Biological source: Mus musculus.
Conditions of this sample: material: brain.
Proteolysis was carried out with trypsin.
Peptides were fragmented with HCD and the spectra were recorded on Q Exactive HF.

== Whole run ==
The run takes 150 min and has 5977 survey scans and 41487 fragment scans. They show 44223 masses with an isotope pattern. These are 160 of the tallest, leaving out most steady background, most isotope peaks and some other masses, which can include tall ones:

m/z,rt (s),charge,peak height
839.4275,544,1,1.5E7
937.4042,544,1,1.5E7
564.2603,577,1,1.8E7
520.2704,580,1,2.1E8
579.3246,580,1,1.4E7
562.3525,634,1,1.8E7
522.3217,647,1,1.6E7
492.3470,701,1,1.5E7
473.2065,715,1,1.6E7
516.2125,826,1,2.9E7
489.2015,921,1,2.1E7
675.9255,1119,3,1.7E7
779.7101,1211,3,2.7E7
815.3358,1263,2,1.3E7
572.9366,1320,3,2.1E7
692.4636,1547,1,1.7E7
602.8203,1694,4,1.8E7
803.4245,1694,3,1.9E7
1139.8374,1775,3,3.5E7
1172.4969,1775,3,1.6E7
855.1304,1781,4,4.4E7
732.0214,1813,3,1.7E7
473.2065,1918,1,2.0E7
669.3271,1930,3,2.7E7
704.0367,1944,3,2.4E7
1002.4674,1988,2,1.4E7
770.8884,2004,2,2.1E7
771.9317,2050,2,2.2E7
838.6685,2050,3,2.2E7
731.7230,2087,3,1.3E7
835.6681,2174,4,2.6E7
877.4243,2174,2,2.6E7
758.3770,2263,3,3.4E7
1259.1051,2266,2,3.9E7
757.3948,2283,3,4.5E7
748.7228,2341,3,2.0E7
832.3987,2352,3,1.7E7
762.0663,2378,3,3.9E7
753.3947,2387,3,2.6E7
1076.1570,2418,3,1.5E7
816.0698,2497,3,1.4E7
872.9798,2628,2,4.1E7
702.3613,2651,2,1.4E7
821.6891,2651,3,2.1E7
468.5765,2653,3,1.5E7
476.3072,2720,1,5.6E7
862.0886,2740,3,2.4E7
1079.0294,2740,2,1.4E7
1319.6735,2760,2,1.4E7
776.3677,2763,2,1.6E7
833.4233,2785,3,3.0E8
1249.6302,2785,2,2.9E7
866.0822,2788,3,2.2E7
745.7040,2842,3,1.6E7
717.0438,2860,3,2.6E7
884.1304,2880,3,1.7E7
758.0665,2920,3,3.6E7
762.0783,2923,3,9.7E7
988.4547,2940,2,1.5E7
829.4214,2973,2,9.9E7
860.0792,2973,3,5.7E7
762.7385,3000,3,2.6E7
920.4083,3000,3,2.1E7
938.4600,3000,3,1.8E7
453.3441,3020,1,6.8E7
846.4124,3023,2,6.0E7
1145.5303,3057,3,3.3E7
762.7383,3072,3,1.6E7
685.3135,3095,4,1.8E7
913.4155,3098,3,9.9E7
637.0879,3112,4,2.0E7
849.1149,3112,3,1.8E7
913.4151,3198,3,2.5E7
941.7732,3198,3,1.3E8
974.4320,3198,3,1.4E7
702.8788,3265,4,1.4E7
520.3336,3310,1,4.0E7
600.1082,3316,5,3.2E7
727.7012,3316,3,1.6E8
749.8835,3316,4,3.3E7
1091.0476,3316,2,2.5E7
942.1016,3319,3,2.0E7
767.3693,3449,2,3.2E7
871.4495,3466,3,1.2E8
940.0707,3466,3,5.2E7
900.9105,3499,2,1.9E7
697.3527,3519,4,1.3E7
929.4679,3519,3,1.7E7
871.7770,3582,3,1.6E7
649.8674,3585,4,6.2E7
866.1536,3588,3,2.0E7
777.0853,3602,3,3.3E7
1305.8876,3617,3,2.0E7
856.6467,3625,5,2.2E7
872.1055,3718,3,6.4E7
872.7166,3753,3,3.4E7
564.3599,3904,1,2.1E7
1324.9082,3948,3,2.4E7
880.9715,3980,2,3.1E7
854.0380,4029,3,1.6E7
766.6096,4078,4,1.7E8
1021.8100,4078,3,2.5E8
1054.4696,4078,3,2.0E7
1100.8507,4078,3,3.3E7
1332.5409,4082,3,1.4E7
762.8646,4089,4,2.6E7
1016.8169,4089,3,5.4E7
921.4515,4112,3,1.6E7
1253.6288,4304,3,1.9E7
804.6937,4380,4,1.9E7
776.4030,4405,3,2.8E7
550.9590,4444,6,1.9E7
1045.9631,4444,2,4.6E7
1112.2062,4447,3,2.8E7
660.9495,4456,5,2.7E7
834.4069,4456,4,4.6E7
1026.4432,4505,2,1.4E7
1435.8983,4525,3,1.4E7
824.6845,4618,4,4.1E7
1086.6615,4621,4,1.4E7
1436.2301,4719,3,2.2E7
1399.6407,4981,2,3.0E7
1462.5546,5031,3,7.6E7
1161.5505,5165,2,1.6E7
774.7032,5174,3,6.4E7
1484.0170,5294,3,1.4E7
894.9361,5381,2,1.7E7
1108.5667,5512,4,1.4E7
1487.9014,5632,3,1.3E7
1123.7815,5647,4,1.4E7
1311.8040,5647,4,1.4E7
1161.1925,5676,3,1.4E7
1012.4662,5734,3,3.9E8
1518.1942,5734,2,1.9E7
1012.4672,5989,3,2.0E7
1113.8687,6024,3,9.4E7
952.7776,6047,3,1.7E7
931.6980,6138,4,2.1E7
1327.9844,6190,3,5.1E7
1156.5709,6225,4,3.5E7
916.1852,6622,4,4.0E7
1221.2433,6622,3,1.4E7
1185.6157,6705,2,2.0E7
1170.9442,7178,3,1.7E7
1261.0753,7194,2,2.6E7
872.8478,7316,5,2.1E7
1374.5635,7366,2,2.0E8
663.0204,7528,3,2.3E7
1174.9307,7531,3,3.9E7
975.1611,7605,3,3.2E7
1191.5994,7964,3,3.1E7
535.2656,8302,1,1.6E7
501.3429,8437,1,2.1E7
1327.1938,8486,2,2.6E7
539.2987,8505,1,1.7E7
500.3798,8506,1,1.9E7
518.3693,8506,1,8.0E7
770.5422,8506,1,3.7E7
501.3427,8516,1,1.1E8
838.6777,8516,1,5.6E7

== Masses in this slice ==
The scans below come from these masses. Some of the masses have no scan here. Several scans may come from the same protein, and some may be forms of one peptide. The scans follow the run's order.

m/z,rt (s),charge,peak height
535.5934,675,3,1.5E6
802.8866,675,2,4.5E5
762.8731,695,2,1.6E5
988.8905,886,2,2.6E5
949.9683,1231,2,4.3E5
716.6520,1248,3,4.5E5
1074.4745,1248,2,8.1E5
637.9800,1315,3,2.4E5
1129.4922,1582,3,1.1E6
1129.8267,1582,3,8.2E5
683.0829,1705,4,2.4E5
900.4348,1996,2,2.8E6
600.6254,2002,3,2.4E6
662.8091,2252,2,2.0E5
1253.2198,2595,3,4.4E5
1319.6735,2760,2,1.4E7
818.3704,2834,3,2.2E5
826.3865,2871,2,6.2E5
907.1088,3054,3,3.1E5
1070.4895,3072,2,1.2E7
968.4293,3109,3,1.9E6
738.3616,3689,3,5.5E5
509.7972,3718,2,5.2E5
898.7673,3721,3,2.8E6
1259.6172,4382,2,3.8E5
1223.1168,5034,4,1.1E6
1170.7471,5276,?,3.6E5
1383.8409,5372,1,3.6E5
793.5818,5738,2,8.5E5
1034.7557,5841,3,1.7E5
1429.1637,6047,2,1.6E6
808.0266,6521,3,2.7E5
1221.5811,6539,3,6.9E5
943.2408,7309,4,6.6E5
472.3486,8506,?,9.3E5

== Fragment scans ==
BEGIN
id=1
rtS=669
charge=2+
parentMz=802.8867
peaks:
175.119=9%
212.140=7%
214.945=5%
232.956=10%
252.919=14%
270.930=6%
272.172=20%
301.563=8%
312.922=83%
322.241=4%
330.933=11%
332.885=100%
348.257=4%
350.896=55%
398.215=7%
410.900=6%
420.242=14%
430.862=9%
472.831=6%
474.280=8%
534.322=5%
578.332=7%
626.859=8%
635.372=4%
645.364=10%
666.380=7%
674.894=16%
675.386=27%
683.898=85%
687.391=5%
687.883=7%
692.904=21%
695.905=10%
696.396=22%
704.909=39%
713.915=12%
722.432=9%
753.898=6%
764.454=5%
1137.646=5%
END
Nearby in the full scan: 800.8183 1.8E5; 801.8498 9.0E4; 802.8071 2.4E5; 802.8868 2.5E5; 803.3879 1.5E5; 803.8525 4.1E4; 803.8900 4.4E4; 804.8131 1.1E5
Best hit: [+304.2071]-DRS[+79.9663]PIRGS[+79.9663]PR
Probability: 0.90
Next best: nothing close
Ions assigned: y2+ = 272.172; b1+ = 420.242; b3-H3PO4+ = 645.364; y1+ = 175.119; y4-H3PO4+ = 398.215; prec-H3PO4++ = 753.898; y7-H3PO4+ = 764.454

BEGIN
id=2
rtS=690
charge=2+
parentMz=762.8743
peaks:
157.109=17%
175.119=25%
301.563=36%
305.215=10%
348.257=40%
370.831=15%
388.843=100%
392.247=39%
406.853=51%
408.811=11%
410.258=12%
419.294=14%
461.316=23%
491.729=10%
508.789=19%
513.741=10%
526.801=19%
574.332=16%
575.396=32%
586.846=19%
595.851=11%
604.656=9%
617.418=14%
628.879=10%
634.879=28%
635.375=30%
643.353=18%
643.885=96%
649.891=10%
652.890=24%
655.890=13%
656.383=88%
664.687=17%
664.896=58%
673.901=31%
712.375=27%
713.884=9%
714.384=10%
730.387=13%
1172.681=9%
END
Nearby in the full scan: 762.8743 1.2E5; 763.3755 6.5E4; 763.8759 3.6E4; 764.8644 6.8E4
Best hit: [+304.2071]-RRS[+79.9663]S[+79.9663]AASLGR
Probability: 0.80
Next best: [+304.2071]-RRS[+79.9663]SAAS[+79.9663]LGR, probability 0.10
Ions assigned, assuming the first: y1+ = 175.119; b1+ = 461.316; y7-H3PO4+ = 643.353; y1-H2O+ = 157.109; y6+ = 574.332; b2+ = 617.418; intact tag = 305.215; prec-H3PO4++ 13C = 714.384; prec-H3PO4++ = 713.884

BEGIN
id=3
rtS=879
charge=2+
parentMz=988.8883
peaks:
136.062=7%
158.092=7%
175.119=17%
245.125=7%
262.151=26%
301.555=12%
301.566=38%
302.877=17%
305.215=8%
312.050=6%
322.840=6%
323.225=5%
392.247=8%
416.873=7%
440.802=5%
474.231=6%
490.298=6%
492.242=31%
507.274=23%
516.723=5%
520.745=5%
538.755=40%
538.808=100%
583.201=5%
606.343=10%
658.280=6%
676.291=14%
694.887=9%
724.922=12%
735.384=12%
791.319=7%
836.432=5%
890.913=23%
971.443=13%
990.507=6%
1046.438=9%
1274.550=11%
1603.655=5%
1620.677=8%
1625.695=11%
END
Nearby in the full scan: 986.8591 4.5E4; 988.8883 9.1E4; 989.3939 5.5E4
Best hit: [+304.2071]-SDVETAT[+79.9663]DS[+79.9663]DTESR
Probability: 0.90
Next best: [+304.2071]-SDVET[+79.9663]ATDS[+79.9663]DTESR, probability 0.05
Ions assigned, assuming the first: y4+ = 492.242; y2+ = 262.151; b2+ = 507.274; y1+ = 175.119; y6-H3PO4+ = 676.291; b4+ = 735.384; b3+ = 606.343; b1+ = 392.247; intact tag = 305.215; y2-NH3+ = 245.125; y1-NH3+ = 158.092; y7-H3PO4+ = 791.319; b7-H3PO4+ = 990.507; y4-H2O+ = 474.231; b5+ = 836.432

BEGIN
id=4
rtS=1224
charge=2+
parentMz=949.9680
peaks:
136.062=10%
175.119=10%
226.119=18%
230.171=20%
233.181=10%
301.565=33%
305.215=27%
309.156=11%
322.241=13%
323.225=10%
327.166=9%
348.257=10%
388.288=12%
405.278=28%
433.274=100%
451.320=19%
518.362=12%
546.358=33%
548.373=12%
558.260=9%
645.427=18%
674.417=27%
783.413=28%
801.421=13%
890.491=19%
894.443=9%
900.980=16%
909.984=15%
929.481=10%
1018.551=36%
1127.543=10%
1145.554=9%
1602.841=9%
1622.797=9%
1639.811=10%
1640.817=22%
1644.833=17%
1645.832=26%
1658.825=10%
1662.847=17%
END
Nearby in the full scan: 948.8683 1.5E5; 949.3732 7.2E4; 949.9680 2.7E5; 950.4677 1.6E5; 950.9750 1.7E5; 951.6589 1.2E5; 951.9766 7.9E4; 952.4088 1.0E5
Best hit: [+304.2071]-QLQSEQPQTAAARS[+79.9663]
Probability: 0.55
Next best: [+304.2071]-QLQSEQPQT[+79.9663]AAARS, probability 0.35
Ions assigned, assuming the first: b1+ = 433.274; b6+ = 1018.551; b2+ = 546.358; y8-H3PO4+ = 783.413; a1+ = 405.278; intact tag = 305.215; b3+ = 674.417; b5+ = 890.491; int QP = 226.119; prec-H3PO4++ = 900.980; a2+ = 518.362; int PQT-H2O = 309.156; y11-H3PO4+ = 1127.543; int PQT = 327.166

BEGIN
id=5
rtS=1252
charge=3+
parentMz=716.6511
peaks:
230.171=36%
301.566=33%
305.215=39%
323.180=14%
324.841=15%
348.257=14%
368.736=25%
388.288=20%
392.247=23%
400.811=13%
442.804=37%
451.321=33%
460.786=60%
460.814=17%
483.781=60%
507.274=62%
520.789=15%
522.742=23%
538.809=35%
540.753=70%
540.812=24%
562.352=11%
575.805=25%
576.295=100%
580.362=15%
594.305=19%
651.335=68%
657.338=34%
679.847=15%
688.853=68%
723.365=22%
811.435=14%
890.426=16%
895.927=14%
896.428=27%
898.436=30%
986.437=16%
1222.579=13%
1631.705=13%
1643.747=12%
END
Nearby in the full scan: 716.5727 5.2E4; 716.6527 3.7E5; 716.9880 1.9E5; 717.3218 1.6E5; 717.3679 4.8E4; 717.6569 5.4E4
Best hit: [+304.2071]-SDS[+79.9663]PES[+79.9663]DTEREK[+304.2071]
Probability: 0.95
Next best: nothing close
Ions assigned: b3-H3PO4+ = 576.295; y9-H3PO4++ = 688.853; b2+ = 507.274; y5++ = 483.781; intact tag = 305.215; y1+ = 451.321; y7-H3PO4++ = 575.805; y3++ = 368.736; b1+ = 392.247; y2+ = 580.362; y2-H2O+ = 562.352

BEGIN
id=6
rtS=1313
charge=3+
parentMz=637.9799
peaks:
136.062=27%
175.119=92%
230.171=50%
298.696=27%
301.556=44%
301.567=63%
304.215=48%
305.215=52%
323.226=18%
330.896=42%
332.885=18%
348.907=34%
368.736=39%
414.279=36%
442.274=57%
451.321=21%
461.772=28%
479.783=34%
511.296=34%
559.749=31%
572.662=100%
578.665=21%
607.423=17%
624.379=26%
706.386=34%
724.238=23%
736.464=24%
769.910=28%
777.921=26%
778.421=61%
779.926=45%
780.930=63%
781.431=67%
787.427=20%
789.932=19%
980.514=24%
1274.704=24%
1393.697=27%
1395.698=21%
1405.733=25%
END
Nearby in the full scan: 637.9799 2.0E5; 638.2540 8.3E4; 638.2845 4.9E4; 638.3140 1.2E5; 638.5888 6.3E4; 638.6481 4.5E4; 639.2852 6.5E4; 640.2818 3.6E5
Best hit: [+304.2071]-HS[+79.9663]LAS[+79.9663]TDEK[+304.2071]R
Probability: 0.50
Next best: [+304.2071]-HS[+79.9663]LAST[+79.9663]DEK[+304.2071]R, probability 0.35; [+304.2071]-HSLAS[+79.9663]T[+79.9663]DEK[+304.2071]R, probability 0.15
Ions assigned, assuming the first: y1+ = 175.119; b1+ = 442.274; intact tag = 305.215; y2++ = 304.215; y3++ = 368.736; a1+ = 414.279; b2-H3PO4+ = 511.296; b3-H3PO4+ = 624.379; y3+ = 736.464; y2+ = 607.423

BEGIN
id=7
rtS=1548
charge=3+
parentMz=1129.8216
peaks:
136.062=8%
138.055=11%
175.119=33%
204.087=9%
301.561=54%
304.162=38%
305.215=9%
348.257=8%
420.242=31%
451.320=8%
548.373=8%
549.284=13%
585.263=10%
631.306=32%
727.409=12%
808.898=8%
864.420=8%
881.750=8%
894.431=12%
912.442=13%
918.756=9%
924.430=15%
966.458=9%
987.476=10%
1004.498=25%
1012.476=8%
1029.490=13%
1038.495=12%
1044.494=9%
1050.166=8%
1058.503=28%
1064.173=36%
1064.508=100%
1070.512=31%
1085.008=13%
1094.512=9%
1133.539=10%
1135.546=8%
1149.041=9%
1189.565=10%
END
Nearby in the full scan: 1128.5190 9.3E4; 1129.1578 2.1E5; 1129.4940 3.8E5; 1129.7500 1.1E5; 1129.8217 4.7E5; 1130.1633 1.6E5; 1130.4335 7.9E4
Best hit: [+304.2071]-DEPSRDEPS[+79.9663]QEAERAPS[+79.9663]QPPSPTEER via the M+2 peak
Probability: 0.45
Next best: [+304.2071]-DEPSRDEPS[+79.9663]QEAERAPSQPPS[+79.9663]PTEER via the M+2 peak, probability 0.30; [+304.2071]-DEPSRDEPSQEAERAPS[+79.9663]QPPS[+79.9663]PTEER via the M+2 peak, probability 0.15
Ions assigned, assuming the first: y2+ = 304.162; y1+ = 175.119; y5+ = 631.306; b1+ = 420.242; b6+ = 1004.498; b2+ = 549.284; y8+ = 912.442; y8-H2O+ = 894.431; b6-NH3+ = 987.476; int PSRDE = 585.263; b7+ = 1133.539; intact tag = 305.215

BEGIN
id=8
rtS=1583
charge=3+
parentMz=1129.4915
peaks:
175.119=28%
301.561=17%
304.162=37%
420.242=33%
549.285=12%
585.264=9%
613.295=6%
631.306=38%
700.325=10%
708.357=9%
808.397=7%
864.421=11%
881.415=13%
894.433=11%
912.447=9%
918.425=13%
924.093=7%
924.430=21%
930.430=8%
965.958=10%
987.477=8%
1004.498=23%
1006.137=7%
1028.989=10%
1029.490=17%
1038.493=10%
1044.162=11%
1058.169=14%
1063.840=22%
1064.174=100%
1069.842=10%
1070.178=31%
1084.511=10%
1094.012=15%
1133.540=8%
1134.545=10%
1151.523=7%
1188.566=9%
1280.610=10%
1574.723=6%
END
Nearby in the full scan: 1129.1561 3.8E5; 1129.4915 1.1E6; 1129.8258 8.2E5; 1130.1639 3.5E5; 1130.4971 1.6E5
Best hit: [+304.2071]-DEPSRDEPSQEAERAPS[+79.9663]QPPS[+79.9663]PTEER via the M+1 peak
Probability: 0.85
Next best: nothing close
Ions assigned: y5+ = 631.306; y2+ = 304.162; b1+ = 420.242; y1+ = 175.119; b6+ = 1004.498; b2+ = 549.285; y8-H3PO4+ = 894.433; b17-H3PO4++ = 1084.511; b7+ 13C = 1134.545; y6-H3PO4+ = 700.325; b14++ = 965.958; int PSRDE = 585.264; b7+ = 1133.540; b6-NH3+ = 987.477; b11+ = 1574.723; y5-H2O+ = 613.295

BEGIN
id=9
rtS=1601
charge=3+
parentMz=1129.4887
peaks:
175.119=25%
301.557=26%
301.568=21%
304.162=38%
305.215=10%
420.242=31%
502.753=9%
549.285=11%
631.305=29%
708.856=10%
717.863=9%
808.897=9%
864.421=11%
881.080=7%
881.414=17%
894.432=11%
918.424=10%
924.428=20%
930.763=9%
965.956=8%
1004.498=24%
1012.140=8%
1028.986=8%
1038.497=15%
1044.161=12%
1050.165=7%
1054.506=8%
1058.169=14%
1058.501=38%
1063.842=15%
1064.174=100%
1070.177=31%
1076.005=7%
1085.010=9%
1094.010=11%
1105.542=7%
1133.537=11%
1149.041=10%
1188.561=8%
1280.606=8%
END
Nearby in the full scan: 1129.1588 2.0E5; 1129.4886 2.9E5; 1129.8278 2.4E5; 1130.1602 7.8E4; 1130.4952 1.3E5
Best hit: [+304.2071]-DEPSRDEPSQEAERAPS[+79.9663]QPPS[+79.9663]PTEER via the M+1 peak
Probability: 0.55
Next best: [+304.2071]-DEPSRDEPSQEAERAPS[+79.9663]Q[+0.9840]PPS[+79.9663]PTEER, probability 0.20; [+304.2071]-DEPSRDEPS[+79.9663]QEAERAPSQPPS[+79.9663]PTEER via the M+1 peak, probability 0.10
Ions assigned, assuming the first: y2+ = 304.162; b1+ = 420.242; y5+ = 631.305; y1+ = 175.119; b6+ = 1004.498; b2+ = 549.285; b7+ = 1133.537; y8-H3PO4+ = 894.432; intact tag = 305.215; b6++ = 502.753; b14++ = 965.956; a7+ = 1105.542

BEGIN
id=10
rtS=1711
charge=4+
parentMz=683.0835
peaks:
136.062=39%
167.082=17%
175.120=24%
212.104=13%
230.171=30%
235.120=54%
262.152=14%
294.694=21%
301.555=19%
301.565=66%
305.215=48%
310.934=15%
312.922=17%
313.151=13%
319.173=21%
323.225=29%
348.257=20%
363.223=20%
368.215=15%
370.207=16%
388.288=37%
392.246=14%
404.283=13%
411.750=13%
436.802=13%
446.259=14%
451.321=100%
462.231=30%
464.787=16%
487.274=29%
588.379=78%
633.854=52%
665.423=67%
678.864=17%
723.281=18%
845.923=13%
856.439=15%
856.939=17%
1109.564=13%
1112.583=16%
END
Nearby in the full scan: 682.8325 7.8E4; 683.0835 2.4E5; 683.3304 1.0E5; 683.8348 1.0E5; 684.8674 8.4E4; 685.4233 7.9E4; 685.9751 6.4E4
Best hit: [+304.2071]-VRPNSDLSNS[+79.9663]TGQS[+79.9663]PHHK[+304.2071]
Probability: 0.50
Next best: [+304.2071]-VRPNSDLS[+79.9663]NSTGQS[+79.9663]PHHK[+304.2071], probability 0.30
Ions assigned, assuming the first: y1+ = 451.321; y2+ = 588.379; intact tag = 305.215; b6++ = 487.274; y2++ = 294.694; y3++ = 363.223; b10-H3PO4++ = 678.864; y5-H3PO4++ = 446.259; y4++ = 411.750; b1+ = 404.283

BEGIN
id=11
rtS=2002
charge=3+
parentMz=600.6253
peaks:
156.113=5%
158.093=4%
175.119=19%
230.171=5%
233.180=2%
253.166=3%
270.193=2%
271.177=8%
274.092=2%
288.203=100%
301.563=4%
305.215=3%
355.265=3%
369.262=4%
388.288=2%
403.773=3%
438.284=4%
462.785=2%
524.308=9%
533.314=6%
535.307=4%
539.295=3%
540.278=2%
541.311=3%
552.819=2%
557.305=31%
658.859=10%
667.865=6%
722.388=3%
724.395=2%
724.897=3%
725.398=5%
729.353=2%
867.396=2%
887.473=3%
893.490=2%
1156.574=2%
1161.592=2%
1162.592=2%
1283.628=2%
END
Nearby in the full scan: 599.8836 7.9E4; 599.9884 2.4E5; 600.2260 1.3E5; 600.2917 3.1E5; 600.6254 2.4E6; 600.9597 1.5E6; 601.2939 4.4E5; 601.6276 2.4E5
Best hit: [+304.2071]-K[+304.2071]S[+79.9663]S[+79.9663]GDGPDLR
Probability: 0.99
Next best: nothing close
Ions assigned: y2+ = 288.203; y5+ = 557.305; y1+ = 175.119; y2-NH3+ = 271.177; b1++ = 369.262; y1-NH3+ = 158.093; b2-H3PO4++ = 403.773; intact tag = 305.215; y5-H2O+ = 539.295; y5-NH3+ = 540.278; y2-H2O+ = 270.193; y7+ = 729.353

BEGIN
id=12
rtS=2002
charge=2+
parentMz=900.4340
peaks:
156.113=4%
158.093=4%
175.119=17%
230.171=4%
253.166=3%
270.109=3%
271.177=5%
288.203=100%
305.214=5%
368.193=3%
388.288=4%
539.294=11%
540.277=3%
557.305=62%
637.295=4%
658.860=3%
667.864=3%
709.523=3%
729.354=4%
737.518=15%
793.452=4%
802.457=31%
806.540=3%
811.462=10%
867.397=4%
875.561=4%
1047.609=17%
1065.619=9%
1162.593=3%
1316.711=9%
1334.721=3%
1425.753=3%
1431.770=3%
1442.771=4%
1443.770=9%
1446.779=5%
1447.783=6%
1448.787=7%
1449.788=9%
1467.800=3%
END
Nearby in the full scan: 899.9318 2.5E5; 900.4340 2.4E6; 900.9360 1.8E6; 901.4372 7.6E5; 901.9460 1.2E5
Same neutral mass as scan 11, in a different charge state and at about the same time. Recurring here: scan 11's y1+, y2+, y5+ and y7+.
Best hit: [+304.2071]-K[+304.2071]S[+79.9663]S[+79.9663]GDGPDLR
Probability: 0.99
Next best: nothing close
Ions assigned: y2+ = 288.203; y5+ = 557.305; y1+ = 175.119; b1+ = 737.518; y5-H2O+ = 539.294; y2-NH3+ = 271.177; intact tag = 305.214; y7+ = 729.354; y1-NH3+ = 158.093; b2-H3PO4+ = 806.540; a1+ = 709.523; int DGP = 270.109; y5-NH3+ = 540.277

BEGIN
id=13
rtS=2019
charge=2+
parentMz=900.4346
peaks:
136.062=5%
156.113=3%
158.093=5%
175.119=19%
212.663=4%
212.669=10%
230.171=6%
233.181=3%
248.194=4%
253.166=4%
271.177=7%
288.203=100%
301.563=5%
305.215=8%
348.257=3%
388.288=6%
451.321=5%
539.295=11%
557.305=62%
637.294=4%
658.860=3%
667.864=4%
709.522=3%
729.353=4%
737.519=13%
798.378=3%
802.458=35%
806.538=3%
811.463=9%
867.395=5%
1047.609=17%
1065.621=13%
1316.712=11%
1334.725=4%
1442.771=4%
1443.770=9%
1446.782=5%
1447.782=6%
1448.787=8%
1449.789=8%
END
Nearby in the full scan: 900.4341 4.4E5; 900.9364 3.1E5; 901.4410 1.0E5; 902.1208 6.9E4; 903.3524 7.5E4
Same neutral mass as scan 11, at another charge and at about the same time. Shared peaks include that scan's y1+, y2+, y5+ and y7+.
Best hit: [+304.2071]-K[+304.2071]S[+79.9663]S[+79.9663]GDGPDLR
Probability: 0.99
Next best: nothing close
Ions assigned: y2+ = 288.203; y5+ = 557.305; y1+ = 175.119; b1+ = 737.519; y5-H2O+ = 539.295; intact tag = 305.215; y2-NH3+ = 271.177; y1-NH3+ = 158.093; y7+ = 729.353; b2-H3PO4+ = 806.538; a1+ = 709.522; y8-H3PO4+ = 798.378

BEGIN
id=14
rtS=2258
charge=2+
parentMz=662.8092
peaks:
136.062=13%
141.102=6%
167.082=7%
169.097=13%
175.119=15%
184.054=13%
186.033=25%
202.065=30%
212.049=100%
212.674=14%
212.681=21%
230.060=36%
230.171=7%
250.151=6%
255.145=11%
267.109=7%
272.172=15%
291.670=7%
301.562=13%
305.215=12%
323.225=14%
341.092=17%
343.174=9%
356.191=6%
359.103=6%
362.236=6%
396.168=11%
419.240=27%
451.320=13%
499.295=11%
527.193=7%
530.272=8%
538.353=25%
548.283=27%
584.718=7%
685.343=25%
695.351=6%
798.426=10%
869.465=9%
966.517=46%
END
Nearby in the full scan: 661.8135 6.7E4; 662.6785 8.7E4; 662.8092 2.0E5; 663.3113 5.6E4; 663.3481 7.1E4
Best hit: [+304.2071]-VT[+79.9663]RGAS[+79.9663]NR
Probability: 0.90
Next best: nothing close
Ions assigned: y1+ = 175.119; intact tag = 305.215; b4+ = 798.426; b5+ = 869.465; y4+ = 527.193

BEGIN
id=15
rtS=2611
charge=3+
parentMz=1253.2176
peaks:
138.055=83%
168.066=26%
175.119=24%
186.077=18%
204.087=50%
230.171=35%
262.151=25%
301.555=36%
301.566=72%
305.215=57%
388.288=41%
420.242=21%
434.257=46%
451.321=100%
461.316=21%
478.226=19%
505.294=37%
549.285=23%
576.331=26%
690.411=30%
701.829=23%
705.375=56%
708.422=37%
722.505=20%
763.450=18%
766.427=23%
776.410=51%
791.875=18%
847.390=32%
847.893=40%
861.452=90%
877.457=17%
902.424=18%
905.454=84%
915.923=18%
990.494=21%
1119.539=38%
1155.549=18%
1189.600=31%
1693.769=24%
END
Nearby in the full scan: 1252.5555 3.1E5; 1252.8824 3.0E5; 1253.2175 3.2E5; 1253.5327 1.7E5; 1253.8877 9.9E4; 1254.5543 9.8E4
Best hit: [+304.2071]-RGGGGGDEEPGEYQHIQTES[+79.9663]PES[+79.9663]ADEQK[+304.2071] via the M+2 peak
Probability: 0.65
Next best: [+304.2071]-RGGGGGDEEPGEYQHIQT[+79.9663]ESPES[+79.9663]ADEQK[+304.2071] via the M+2 peak, probability 0.20
Ions assigned, assuming the first: y1+ = 451.321; b7+ = 861.452; intact tag = 305.215; b14++ 13C = 847.893; b9+ = 1119.539; y3+ = 708.422; b14++ = 847.390; y8-H3PO4+ = 1189.600; y3-H2O+ = 690.411; b14+ = 1693.769; b12++ = 701.829; b8+ = 990.494; b1+ = 461.316; b15++ = 915.923; y5-NH3+ = 877.457

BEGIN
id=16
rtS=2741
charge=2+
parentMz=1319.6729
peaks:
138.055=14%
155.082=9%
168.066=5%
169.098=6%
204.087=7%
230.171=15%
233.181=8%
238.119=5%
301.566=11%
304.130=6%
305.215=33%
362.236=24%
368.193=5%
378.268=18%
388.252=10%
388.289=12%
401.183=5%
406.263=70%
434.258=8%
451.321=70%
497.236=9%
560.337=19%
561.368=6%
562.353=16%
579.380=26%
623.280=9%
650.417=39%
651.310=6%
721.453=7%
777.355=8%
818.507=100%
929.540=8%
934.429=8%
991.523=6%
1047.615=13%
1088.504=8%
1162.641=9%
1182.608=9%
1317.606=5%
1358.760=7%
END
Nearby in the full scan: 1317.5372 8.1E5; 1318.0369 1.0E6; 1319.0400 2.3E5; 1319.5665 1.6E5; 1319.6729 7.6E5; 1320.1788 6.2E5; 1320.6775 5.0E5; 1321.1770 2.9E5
Best hit: [+304.2071]-TPGPPSSQGS[+79.9663]PVDTQPAAQK[+304.2071]
Probability: 0.60
Next best: [+304.2071]-TPGPPS[+79.9663]SQGSPVDTQPAAQK[+304.2071], probability 0.20; [+304.2071]-TPGPPSS[+79.9663]QGSPVDTQPAAQK[+304.2071], probability 0.15
Ions assigned, assuming the first: y5+ = 818.507; y1+ = 451.321; b1+ = 406.263; y3+ = 650.417; intact tag = 305.215; y2+ = 579.380; b3+ = 560.337; a1+ = 378.268; y2-NH3+ = 562.353; y7+ = 1047.615; int PG = 155.082; b10-H3PO4+ = 1182.608; y8+ = 1162.641; int PPSSQ = 497.236; y6-NH3+ = 929.540; y4+ = 721.453; y10+ = 1358.760; int PA = 169.098; y2-H2O+ = 561.368; int QPAA = 368.193

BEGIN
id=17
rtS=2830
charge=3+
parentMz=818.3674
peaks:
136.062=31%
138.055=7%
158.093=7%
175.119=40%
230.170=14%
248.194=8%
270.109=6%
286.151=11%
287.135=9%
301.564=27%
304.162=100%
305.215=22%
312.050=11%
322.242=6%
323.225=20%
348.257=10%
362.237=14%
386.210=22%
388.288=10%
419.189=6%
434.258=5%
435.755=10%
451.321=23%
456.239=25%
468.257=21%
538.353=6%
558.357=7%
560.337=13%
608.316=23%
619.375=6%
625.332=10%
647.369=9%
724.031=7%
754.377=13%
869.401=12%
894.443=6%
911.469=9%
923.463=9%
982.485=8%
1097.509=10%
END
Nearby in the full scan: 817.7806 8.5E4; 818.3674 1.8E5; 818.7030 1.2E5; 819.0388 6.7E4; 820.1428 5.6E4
Best hit: [+304.2071]-GPTST[+79.9663]SVDSIDGT[+79.9663]PVRDER
Probability: 0.40
Next best: [+304.2071]-GPTSTS[+79.9663]VDSIDGT[+79.9663]PVRDER, probability 0.35; [+304.2071]-GPTSTSVDS[+79.9663]IDGT[+79.9663]PVRDER, probability 0.10
Ions assigned, assuming the first: y2+ = 304.162; y1+ = 175.119; y8-H3PO4++ = 456.239; y6++ = 386.210; intact tag = 305.215; int PVRD = 468.257; b1+ = 362.237; b3+ = 560.337; y2-H2O+ = 286.151; y8-H3PO4+ = 911.469; b4+ = 647.369; y2-NH3+ = 287.135; y1-NH3+ = 158.093; a4+ = 619.375; y3+ = 419.189

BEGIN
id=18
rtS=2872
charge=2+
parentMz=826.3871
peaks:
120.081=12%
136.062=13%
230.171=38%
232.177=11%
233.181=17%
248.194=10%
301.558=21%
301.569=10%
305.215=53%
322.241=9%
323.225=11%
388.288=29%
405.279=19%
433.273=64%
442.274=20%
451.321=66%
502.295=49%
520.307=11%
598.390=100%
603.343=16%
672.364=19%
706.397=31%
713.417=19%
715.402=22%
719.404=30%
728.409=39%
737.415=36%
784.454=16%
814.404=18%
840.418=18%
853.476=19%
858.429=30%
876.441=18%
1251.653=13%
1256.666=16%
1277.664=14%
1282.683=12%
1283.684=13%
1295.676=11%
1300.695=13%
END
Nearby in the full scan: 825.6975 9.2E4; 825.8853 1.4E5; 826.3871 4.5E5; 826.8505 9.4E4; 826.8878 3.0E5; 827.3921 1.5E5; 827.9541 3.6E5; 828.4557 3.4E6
Best hit: [+304.2071]-QST[+79.9663]S[+79.9663]ADFK[+304.2071]
Probability: 0.85
Next best: [+304.2071]-QS[+79.9663]TS[+79.9663]ADFK[+304.2071], probability 0.10
Ions assigned, assuming the first: y2+ = 598.390; y1+ = 451.321; b1+ = 433.273; intact tag = 305.215; b2-H2O+ = 502.295; y3+ = 713.417; y5-H3PO4+ = 853.476; a1+ = 405.279; y4+ = 784.454; b3-H3PO4+ = 603.343; imm F = 120.081; b2+ = 520.307

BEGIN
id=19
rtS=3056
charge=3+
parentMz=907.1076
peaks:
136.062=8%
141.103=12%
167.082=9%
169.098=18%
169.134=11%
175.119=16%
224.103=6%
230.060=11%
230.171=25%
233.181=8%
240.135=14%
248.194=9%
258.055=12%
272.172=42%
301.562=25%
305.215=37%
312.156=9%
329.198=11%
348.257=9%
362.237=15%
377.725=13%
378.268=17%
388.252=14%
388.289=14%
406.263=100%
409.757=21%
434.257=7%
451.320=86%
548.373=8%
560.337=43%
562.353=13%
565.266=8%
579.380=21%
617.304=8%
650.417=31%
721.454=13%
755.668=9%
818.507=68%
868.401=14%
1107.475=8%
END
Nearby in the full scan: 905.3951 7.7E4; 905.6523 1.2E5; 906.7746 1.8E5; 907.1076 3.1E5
Best hit: [+304.2071]-TPGPPS[+79.9663]SQGS[+79.9663]PVDTQPAAQK[+304.2071] via the M+1 peak
Probability: 0.40
Next best: [+304.2071]-TPGPPSS[+79.9663]QGS[+79.9663]PVDTQPAAQK[+304.2071] via the M+1 peak, probability 0.25; [+304.2071]-TPGPPS[+79.9663]S[+79.9663]QGSPVDTQPAAQK[+304.2071] via the M+1 peak, probability 0.10; [+304.2071]-TPGPPSSQGS[+79.9663]PVDT[+79.9663]QPAAQK[+304.2071] via the M+1 peak, probability 0.05
Ions assigned, assuming the first: b1+ = 406.263; y1+ = 451.320; y5+ = 818.507; b3+ = 560.337; intact tag = 305.215; y3+ = 650.417; y2+ = 579.380; y5++ = 409.757; int PA = 169.098; a1+ = 378.268; int PAA = 240.135; y4+ = 721.454; y2-NH3+ = 562.353; int PA-CO = 141.103; int PVD = 312.156

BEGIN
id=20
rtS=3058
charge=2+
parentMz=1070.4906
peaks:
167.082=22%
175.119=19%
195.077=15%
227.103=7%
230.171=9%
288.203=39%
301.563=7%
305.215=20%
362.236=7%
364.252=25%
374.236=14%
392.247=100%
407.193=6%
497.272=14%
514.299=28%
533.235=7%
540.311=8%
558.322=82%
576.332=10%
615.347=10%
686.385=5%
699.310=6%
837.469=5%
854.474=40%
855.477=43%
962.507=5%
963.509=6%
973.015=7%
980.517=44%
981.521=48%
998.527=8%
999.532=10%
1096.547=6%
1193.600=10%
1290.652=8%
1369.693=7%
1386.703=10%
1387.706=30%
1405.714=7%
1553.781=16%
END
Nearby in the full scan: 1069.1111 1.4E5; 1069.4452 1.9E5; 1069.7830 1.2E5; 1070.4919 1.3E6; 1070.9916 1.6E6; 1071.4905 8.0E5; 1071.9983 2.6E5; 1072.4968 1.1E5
Best hit: [+304.2071]-SPS[+79.9663]PPPDGS[+79.9663]PAATPEIR
Probability: 0.95
Next best: nothing close
Ions assigned: b1+ = 392.247; b3-H3PO4+ = 558.322; y10-H3PO4+ 13C = 981.521; y10-H3PO4+ = 980.517; y8+ 13C = 855.477; y8+ = 854.474; y2+ = 288.203; y4+ = 514.299; a1+ = 364.252; intact tag = 305.215; y1+ = 175.119; y4-NH3+ = 497.272; y14-H3PO4+ = 1386.703; y5+ = 615.347; int PE = 227.103; int PPPD = 407.193; y6+ = 686.385

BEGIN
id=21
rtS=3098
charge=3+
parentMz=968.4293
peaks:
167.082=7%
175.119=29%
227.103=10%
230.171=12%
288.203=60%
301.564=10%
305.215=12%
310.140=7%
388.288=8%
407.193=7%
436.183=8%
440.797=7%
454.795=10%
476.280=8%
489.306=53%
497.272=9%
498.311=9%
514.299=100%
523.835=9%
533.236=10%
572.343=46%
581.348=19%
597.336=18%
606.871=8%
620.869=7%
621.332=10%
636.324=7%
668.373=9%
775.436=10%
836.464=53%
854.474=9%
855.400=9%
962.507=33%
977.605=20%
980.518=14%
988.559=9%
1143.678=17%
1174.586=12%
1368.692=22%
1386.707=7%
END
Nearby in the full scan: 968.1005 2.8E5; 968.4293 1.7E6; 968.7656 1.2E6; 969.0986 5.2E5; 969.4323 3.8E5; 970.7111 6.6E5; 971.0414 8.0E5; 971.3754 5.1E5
Relative to scan 20, this peptide measures about 763.30 Da heavier. Recurring here: scan 20's y1+, y2+ and y4+.
Best hit: [+304.2071]-GNK[+304.2071]S[+79.9663]PS[+79.9663]PPPDGS[+79.9663]PAAT[+79.9663]PEIR
Probability: 0.90
Next best: nothing close
Ions assigned: y4+ = 514.299; y2+ = 288.203; b4-H3PO4++ = 489.306; y8-H3PO4+ = 836.464; y1+ = 175.119; b4-H3PO4+ = 977.605; y5-H3PO4+ = 597.336; intact tag = 305.215; int PE = 227.103; b3++ = 454.795; b6-H3PO4++ = 621.332; y4-NH3+ = 497.272; y6-H3PO4+ = 668.373; b2+ = 476.280; int PPD = 310.140; int PPPD = 407.193

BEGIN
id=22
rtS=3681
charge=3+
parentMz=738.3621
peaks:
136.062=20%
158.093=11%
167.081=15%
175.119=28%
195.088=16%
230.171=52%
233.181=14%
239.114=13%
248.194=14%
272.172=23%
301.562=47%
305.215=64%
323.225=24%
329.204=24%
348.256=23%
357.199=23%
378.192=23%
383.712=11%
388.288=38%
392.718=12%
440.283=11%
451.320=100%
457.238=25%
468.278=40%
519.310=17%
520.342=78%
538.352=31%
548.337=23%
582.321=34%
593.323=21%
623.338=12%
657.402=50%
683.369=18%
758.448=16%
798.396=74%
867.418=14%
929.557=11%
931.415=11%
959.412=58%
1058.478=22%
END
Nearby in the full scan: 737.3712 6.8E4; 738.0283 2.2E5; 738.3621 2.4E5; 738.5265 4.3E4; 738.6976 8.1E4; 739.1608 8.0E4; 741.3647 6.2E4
Best hit: [+304.2071]-YNTDC[+57.0215]VQGLTHS[+79.9663]K[+304.2071] via the M+2 peak
Probability: 0.80
Next best: nothing close
Ions assigned: y1+ = 451.320; y2-H3PO4+ = 520.342; b4+ = 798.396; intact tag = 305.215; y3-H3PO4+ = 657.402; b1+ = 468.278; b2+ = 582.321; y3-H3PO4++ = 329.204; y3++ = 378.192; b3+ = 683.369; y4-H3PO4+ = 758.448; int TH = 239.114; a1+ = 440.283

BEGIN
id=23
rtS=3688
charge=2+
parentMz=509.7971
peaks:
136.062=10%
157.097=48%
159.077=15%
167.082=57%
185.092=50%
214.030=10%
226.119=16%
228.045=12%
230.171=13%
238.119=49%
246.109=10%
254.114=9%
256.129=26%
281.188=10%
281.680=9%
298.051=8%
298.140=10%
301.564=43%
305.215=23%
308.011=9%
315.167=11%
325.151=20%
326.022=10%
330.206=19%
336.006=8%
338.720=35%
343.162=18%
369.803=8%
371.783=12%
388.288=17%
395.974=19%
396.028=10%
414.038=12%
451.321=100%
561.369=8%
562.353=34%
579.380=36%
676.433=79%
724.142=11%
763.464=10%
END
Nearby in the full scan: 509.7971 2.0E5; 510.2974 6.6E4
Best hit: no reliable match

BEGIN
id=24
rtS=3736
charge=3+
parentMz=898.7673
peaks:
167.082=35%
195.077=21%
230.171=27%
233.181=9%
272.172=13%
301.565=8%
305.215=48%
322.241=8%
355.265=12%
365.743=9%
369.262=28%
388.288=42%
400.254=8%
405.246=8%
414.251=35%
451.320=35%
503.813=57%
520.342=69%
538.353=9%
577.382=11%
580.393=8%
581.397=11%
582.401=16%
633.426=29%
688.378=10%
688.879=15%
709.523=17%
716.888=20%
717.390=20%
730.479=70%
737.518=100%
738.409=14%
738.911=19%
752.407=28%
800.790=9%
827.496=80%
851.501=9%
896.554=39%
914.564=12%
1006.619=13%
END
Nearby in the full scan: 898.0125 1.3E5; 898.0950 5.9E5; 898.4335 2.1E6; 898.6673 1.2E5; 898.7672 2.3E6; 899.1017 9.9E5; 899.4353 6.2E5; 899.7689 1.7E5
Best hit: not identified

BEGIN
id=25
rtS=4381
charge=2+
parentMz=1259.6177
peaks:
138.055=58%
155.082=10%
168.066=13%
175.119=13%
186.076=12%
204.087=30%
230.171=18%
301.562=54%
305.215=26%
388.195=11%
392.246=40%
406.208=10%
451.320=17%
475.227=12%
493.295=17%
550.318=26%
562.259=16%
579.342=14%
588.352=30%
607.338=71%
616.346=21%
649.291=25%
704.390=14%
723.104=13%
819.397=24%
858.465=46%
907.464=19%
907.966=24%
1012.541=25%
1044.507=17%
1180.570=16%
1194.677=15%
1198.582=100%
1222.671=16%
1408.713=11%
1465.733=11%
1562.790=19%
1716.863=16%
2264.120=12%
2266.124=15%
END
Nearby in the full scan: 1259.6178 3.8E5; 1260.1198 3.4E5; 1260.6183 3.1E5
Best hit: [+304.2071]-STGGPPGPGPLPGPQGLSSS[+79.9663]SGSR
Probability: 0.45
Next best: [+304.2071]-STGGPPGPGPLPGPQGLSSSSGS[+79.9663]R, probability 0.25; [+304.2071]-STGGPPGPGPLPGPQGLSSSS[+79.9663]GSR, probability 0.20
Ions assigned, assuming the first: y13-H3PO4+ = 1198.582; b4+ = 607.338; b7+ = 858.465; b1+ = 392.246; b3+ = 550.318; intact tag = 305.215; y7-H3PO4+ = 649.291; b9+ = 1012.541; y20-H3PO4++ 13C = 907.966; y9-H3PO4+ = 819.397; y17-H3PO4+ = 1562.790; y20-H3PO4++ = 907.464; b2+ = 493.295; y11-H3PO4+ = 1044.507; y6-H3PO4+ = 562.259; y19-H3PO4+ = 1716.863; b11+ = 1222.671; a11+ = 1194.677; a4+ = 579.342; b5+ = 704.390; y1+ = 175.119; y5-H3PO4+ = 475.227; y16-H3PO4+ = 1465.733; y15-H3PO4+ = 1408.713; y4-H2O+ = 388.195; int GP = 155.082; y4+ = 406.208

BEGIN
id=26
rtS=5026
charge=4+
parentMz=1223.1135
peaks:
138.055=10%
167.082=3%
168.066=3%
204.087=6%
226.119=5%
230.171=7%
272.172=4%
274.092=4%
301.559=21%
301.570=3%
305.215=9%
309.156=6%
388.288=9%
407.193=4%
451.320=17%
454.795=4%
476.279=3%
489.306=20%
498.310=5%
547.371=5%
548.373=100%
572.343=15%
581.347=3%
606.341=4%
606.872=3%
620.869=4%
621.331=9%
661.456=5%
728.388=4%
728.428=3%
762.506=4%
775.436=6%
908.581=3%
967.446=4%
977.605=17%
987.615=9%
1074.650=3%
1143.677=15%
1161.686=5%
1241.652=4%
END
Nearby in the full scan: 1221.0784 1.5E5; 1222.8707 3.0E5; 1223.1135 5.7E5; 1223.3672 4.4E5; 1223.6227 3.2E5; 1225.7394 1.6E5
Best hit: [+304.2071]-GNK[+304.2071]S[+79.9663]PSPPPDGS[+79.9663]PAATPEIRVNHEPEPASGASPGATIPK[+304.2071] via the M+2 peak
Probability: 0.25
Next best: [+304.2071]-GNK[+304.2071]S[+79.9663]PSPPPDGSPAAT[+79.9663]PEIRVNHEPEPASGASPGATIPK[+304.2071] via the M+2 peak, probability 0.20; [+304.2071]-GNK[+304.2071]S[+79.9663]PSPPPDGSPAATPEIRVNHEPEPASGAS[+79.9663]PGATIPK[+304.2071] via the M+2 peak, probability 0.15; [+304.2071]-GNK[+304.2071]S[+79.9663]PS[+79.9663]PPPDGSPAATPEIRVNHEPEPASGASPGATIPK[+304.2071] via the M+2 peak, probability 0.10
Ions assigned, assuming the first: y2+ = 548.373; b4-H3PO4++ = 489.306; y1+ = 451.320; b4-H3PO4+ = 977.605; intact tag = 305.215; b6-H2O++ = 621.331; y7+ = 987.615; y3+ = 661.456; b6-H3PO4+ = 1161.686; int PGA = 226.119; b6-H2O+ = 1241.652; b3++ = 454.795; int PPPD = 407.193; y4+ = 762.506; b6-H3PO4++ = 581.347; y8+ = 1074.650; b3+ = 908.581; b2+ = 476.279

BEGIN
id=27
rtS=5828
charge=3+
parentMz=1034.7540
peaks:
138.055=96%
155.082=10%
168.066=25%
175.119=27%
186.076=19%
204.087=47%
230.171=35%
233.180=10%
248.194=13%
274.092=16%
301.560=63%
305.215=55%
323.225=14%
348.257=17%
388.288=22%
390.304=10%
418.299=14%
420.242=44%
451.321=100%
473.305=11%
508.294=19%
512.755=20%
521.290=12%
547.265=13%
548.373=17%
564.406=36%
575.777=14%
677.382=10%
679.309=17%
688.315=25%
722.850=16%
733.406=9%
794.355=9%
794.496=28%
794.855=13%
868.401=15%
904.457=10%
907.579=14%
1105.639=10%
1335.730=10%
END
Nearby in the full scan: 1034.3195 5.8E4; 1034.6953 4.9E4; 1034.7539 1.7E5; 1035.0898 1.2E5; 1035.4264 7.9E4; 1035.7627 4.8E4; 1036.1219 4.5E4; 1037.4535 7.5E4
Best hit: [+304.2071]-DTYS[+79.9663]DRSGS[+79.9663]S[+79.9663]S[+79.9663]PDSEITELK[+304.2071]
Probability: 0.20
Next best: [+304.2071]-DTYS[+79.9663]DRS[+79.9663]GSS[+79.9663]S[+79.9663]PDSEITELK[+304.2071], probability 0.15; [+304.2071]-DTYS[+79.9663]DRS[+79.9663]GS[+79.9663]SS[+79.9663]PDSEITELK[+304.2071], probability 0.10; [+304.2071]-DTYS[+79.9663]DRSGSS[+79.9663]S[+79.9663]PDS[+79.9663]EITELK[+304.2071], probability 0.10
Ions assigned, assuming the first: y1+ = 451.321; intact tag = 305.215; b1+ = 420.242; y2+ = 564.406; y4+ = 794.496; b6-H3PO4++ = 512.755; b5-H3PO4+ = 868.401; y5+ = 907.579; b2+ = 521.290; y9+ = 1335.730; y7-H2O+ = 1105.639

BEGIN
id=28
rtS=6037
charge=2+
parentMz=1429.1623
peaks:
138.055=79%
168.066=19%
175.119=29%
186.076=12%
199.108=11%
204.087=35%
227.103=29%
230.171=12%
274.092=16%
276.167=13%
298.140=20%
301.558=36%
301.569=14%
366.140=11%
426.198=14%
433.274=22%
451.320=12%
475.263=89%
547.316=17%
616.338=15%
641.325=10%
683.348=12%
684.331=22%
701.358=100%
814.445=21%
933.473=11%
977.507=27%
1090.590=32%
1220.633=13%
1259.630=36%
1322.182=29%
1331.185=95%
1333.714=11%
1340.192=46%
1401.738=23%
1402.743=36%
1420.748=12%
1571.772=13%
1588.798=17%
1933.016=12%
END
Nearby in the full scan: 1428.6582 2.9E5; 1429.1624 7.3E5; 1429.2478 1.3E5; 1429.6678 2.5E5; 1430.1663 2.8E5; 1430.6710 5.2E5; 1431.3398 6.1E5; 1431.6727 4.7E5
Best hit: [+304.2071]-QNS[+79.9663]ATERADS[+79.9663]IEIYIPEAQTR via the M+1 peak
Probability: 0.80
Next best: [+304.2071]-QNSAT[+79.9663]ERADS[+79.9663]IEIYIPEAQTR via the M+1 peak, probability 0.15
Ions assigned, assuming the first: y6+ = 701.358; y4+ = 475.263; b9-H3PO4+ = 1259.630; y12-H3PO4+ 13C = 1402.743; y9+ = 1090.590; int PE = 227.103; y1+ = 175.119; y8+ = 977.507; y12-H3PO4+ = 1401.738; y6-NH3+ = 684.331; b1+ = 433.274; y7+ = 814.445; int PEA = 298.140; b2+ = 547.316; b3-H3PO4+ = 616.338; int PEAQ = 426.198; y2+ = 276.167; y6-H2O+ = 683.348; int PE-CO = 199.108

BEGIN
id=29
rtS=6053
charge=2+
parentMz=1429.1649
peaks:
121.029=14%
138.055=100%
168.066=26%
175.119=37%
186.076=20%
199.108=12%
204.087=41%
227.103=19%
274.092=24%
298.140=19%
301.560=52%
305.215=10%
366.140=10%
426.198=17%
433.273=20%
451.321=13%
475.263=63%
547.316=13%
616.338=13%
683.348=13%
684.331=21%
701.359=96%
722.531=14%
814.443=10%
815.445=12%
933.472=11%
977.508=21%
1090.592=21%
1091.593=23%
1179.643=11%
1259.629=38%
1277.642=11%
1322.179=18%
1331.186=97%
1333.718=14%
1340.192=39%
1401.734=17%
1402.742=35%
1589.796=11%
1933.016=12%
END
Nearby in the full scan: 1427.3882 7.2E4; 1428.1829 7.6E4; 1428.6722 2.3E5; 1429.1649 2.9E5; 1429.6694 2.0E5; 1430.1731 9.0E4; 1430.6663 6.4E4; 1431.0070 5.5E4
Best hit: [+304.2071]-QNS[+79.9663]ATERADS[+79.9663]IEIYIPEAQTR via the M+1 peak
Probability: 0.80
Next best: [+304.2071]-QNSAT[+79.9663]ERADS[+79.9663]IEIYIPEAQTR via the M+1 peak, probability 0.15
Ions assigned, assuming the first: y6+ = 701.359; y4+ = 475.263; b9-H3PO4+ = 1259.629; y1+ = 175.119; y12-H3PO4+ 13C = 1402.742; y9+ 13C = 1091.593; y8+ = 977.508; y9+ = 1090.592; y6-NH3+ = 684.331; b1+ = 433.273; int PEA = 298.140; y12-H3PO4+ = 1401.734; int PEAQ = 426.198; b3-H3PO4+ = 616.338; b2+ = 547.316; y6-H2O+ = 683.348; y7+ 13C = 815.445; intact tag = 305.215; y7+ = 814.443

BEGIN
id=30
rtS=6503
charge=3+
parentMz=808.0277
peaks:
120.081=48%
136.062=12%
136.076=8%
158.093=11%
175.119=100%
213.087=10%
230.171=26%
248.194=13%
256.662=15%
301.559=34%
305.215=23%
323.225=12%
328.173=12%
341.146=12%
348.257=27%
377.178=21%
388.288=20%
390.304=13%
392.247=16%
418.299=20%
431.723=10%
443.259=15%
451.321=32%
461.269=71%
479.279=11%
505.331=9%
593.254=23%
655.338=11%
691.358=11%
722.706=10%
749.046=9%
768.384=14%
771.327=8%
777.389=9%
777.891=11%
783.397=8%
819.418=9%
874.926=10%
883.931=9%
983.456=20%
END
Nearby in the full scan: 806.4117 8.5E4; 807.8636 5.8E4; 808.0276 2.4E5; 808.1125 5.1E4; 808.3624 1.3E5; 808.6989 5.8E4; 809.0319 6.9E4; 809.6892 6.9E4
Best hit: [+304.2071]-SSPDQFLFS[+79.9663]S[+79.9663]LRSESDR
Probability: 0.70
Next best: [+304.2071]-SS[+79.9663]PDQFLFSS[+79.9663]LRSESDR, probability 0.15; [+304.2071]-SS[+79.9663]PDQFLFS[+79.9663]SLRSESDR, probability 0.10
Ions assigned, assuming the first: y1+ = 175.119; b2-H2O+ = 461.269; imm F = 120.081; intact tag = 305.215; y5+ = 593.254; y3+ = 377.178; b1+ = 392.247; int PDQ = 341.146; b2+ = 479.279; y1-NH3+ = 158.093; b4+ = 691.358; y7++ = 431.723; int PD = 213.087; b5+ = 819.418

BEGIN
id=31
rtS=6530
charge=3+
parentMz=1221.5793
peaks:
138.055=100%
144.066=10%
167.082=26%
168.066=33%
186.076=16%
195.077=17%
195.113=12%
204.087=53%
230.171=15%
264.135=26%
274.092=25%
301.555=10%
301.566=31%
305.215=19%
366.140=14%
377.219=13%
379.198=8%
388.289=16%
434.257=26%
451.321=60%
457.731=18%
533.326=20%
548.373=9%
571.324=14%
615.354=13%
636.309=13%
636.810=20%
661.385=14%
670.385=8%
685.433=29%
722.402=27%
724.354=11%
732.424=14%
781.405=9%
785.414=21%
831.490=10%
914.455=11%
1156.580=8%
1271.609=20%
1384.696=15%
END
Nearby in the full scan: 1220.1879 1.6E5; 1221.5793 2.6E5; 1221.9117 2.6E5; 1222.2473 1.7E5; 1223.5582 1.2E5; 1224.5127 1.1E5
Best hit: none found

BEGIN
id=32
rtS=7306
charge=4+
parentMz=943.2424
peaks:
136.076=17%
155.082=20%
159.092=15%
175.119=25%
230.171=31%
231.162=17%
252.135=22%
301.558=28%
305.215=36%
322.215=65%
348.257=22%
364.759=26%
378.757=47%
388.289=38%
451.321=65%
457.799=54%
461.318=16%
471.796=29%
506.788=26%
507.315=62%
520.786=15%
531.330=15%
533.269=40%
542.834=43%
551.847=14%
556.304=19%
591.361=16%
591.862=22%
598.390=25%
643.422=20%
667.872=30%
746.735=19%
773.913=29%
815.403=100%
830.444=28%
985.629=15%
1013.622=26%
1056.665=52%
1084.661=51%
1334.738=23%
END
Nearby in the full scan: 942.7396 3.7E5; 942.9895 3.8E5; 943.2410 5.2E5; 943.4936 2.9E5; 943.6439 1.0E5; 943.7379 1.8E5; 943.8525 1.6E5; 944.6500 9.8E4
Best hit: [+304.2071]-RLS[+79.9663]LWAAPPGPPLSGGLS[+79.9663]PDSK[+304.2071]PGGAPSSSR via the M+2 peak
Probability: 0.70
Next best: [+304.2071]-RLS[+79.9663]LWAAPPGPPLS[+79.9663]GGLSPDSK[+304.2071]PGGAPSSSR via the M+2 peak, probability 0.20
Ions assigned, assuming the first: y9+ = 815.403; b3-H3PO4++ = 322.215; b6-H3PO4++ = 507.315; b7-H3PO4+ = 1084.661; b4-H3PO4++ = 378.757; b7-H3PO4++ = 542.834; y5+ = 533.269; intact tag = 305.215; y11++ = 667.872; b5-H3PO4++ = 471.796; y13++ = 773.913; b6-H3PO4+ = 1013.622; y1+ = 175.119; y11+ = 1334.738; b8-H3PO4++ 13C = 591.862; int PPG = 252.135; int PG = 155.082; b3-H3PO4+ = 643.422; b6++ = 556.304; b1++ = 231.162; b8-H3PO4++ = 591.361; b1+ = 461.318; b5++ = 520.786; imm W = 159.092

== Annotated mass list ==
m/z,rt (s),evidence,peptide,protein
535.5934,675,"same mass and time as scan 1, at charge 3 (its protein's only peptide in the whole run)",[+304.2071]-DRS[+79.9663]PIRGS[+79.9663]PR,Ncoa5 (rests on one peptide)
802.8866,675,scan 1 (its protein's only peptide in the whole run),[+304.2071]-DRS[+79.9663]PIRGS[+79.9663]PR,Ncoa5 (rests on one peptide)
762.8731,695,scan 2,[+304.2071]-RRS[+79.9663]S[+79.9663]AASLGR (site uncertain),Agap2
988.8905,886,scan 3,[+304.2071]-SDVETAT[+79.9663]DS[+79.9663]DTESR (site uncertain),Dlgap2
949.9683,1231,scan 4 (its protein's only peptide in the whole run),[+304.2071]-QLQSEQPQTAAARS[+79.9663] (site uncertain),Atp6v1h (rests on one peptide)
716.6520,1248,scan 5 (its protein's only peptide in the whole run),[+304.2071]-SDS[+79.9663]PES[+79.9663]DTEREK[+304.2071],Prpf40a (rests on one peptide)
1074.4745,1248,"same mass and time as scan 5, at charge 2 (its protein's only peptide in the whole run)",[+304.2071]-SDS[+79.9663]PES[+79.9663]DTEREK[+304.2071],Prpf40a (rests on one peptide)
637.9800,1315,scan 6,[+304.2071]-HS[+79.9663]LAS[+79.9663]TDEK[+304.2071]R (site uncertain),Lrp1
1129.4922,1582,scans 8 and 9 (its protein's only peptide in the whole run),[+304.2071]-DEPSRDEPSQEAERAPS[+79.9663]QPPS[+79.9663]PTEER via the M+1 peak,Gemin5 (rests on one peptide)
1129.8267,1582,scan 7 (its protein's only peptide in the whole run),[+304.2071]-DEPSRDEPS[+79.9663]QEAERAPS[+79.9663]QPPSPTEER via the M+2 peak (site uncertain),Gemin5 (rests on one peptide)
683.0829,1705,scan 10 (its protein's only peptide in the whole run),[+304.2071]-VRPNSDLSNS[+79.9663]TGQS[+79.9663]PHHK[+304.2071] (site uncertain),Mark3 (rests on one peptide)
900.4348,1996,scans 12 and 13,[+304.2071]-K[+304.2071]S[+79.9663]S[+79.9663]GDGPDLR,Nos1
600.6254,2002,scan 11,[+304.2071]-K[+304.2071]S[+79.9663]S[+79.9663]GDGPDLR,Nos1
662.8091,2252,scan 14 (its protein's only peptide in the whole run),[+304.2071]-VT[+79.9663]RGAS[+79.9663]NR,Bysl (rests on one peptide)
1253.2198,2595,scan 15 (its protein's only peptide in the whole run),[+304.2071]-RGGGGGDEEPGEYQHIQTES[+79.9663]PES[+79.9663]ADEQK[+304.2071] via the M+2 peak (site uncertain),Akap12 (rests on one peptide)
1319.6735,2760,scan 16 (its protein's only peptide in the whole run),[+304.2071]-TPGPPSSQGS[+79.9663]PVDTQPAAQK[+304.2071] (site uncertain),Synj1 (rests on one peptide)
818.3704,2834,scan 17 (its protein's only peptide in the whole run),[+304.2071]-GPTST[+79.9663]SVDSIDGT[+79.9663]PVRDER (site uncertain),Rprd2 (rests on one peptide)
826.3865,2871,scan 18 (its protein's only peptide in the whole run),[+304.2071]-QST[+79.9663]S[+79.9663]ADFK[+304.2071] (site uncertain),Pabpc1l2a (rests on one peptide)
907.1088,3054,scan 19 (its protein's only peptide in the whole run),[+304.2071]-TPGPPS[+79.9663]SQGS[+79.9663]PVDTQPAAQK[+304.2071] via the M+1 peak (only a guess),"Synj1, if the peptide is right (rests on one peptide)"
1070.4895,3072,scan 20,[+304.2071]-SPS[+79.9663]PPPDGS[+79.9663]PAATPEIR,Bin1
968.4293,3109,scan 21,[+304.2071]-GNK[+304.2071]S[+79.9663]PS[+79.9663]PPPDGS[+79.9663]PAAT[+79.9663]PEIR,Bin1
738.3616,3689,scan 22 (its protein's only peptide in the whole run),[+304.2071]-YNTDC[+57.0215]VQGLTHS[+79.9663]K[+304.2071] via the M+2 peak (uncertain),"Atp1a3, if the peptide is right (rests on one peptide)"
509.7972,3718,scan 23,not assigned,-
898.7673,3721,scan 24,not assigned,-
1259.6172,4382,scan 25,[+304.2071]-STGGPPGPGPLPGPQGLSSS[+79.9663]SGSR (site uncertain),Agap2
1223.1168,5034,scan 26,[+304.2071]-GNK[+304.2071]S[+79.9663]PSPPPDGS[+79.9663]PAATPEIRVNHEPEPASGASPGATIPK[+304.2071] via the M+2 peak (only a guess),"Bin1, if the peptide is right"
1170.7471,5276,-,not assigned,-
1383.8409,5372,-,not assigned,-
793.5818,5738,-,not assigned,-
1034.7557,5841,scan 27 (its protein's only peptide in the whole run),[+304.2071]-DTYS[+79.9663]DRSGS[+79.9663]S[+79.9663]S[+79.9663]PDSEITELK[+304.2071] (only a guess),"Ctps1, if the peptide is right (rests on one peptide)"
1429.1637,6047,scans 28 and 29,[+304.2071]-QNS[+79.9663]ATERADS[+79.9663]IEIYIPEAQTR via the M+1 peak (site uncertain),Dlgap2
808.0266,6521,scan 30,[+304.2071]-SSPDQFLFS[+79.9663]S[+79.9663]LRSESDR (site uncertain),Rps6kc1
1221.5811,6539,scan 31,not assigned,-
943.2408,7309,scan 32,[+304.2071]-RLS[+79.9663]LWAAPPGPPLSGGLS[+79.9663]PDSK[+304.2071]PGGAPSSSR via the M+2 peak (site uncertain),Agap2
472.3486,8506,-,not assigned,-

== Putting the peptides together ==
- Scans 2, 25 and 32: 3 peptides of Arf-GAP with GTPase, ANK repeat and PH domain-containing protein 2 (Agap2, Q3UHD9). These scans cover residues 111-141, 349-372 and 1169-1178 of its 1186 residues.
- Scans 3, 28 and 29: 2 peptides of Disks large-associated protein 2 (Dlgap2, Q8BJ42). These scans cover residues 737-750 and 1038-1058 of its 1059 residues.
- Scans 20 and 21: 2 peptides of Myc box-dependent-interacting protein 1 (Bin1, O08539). These scans cover residues 293-312 of its 588 residues. Scan 26 may belong here too.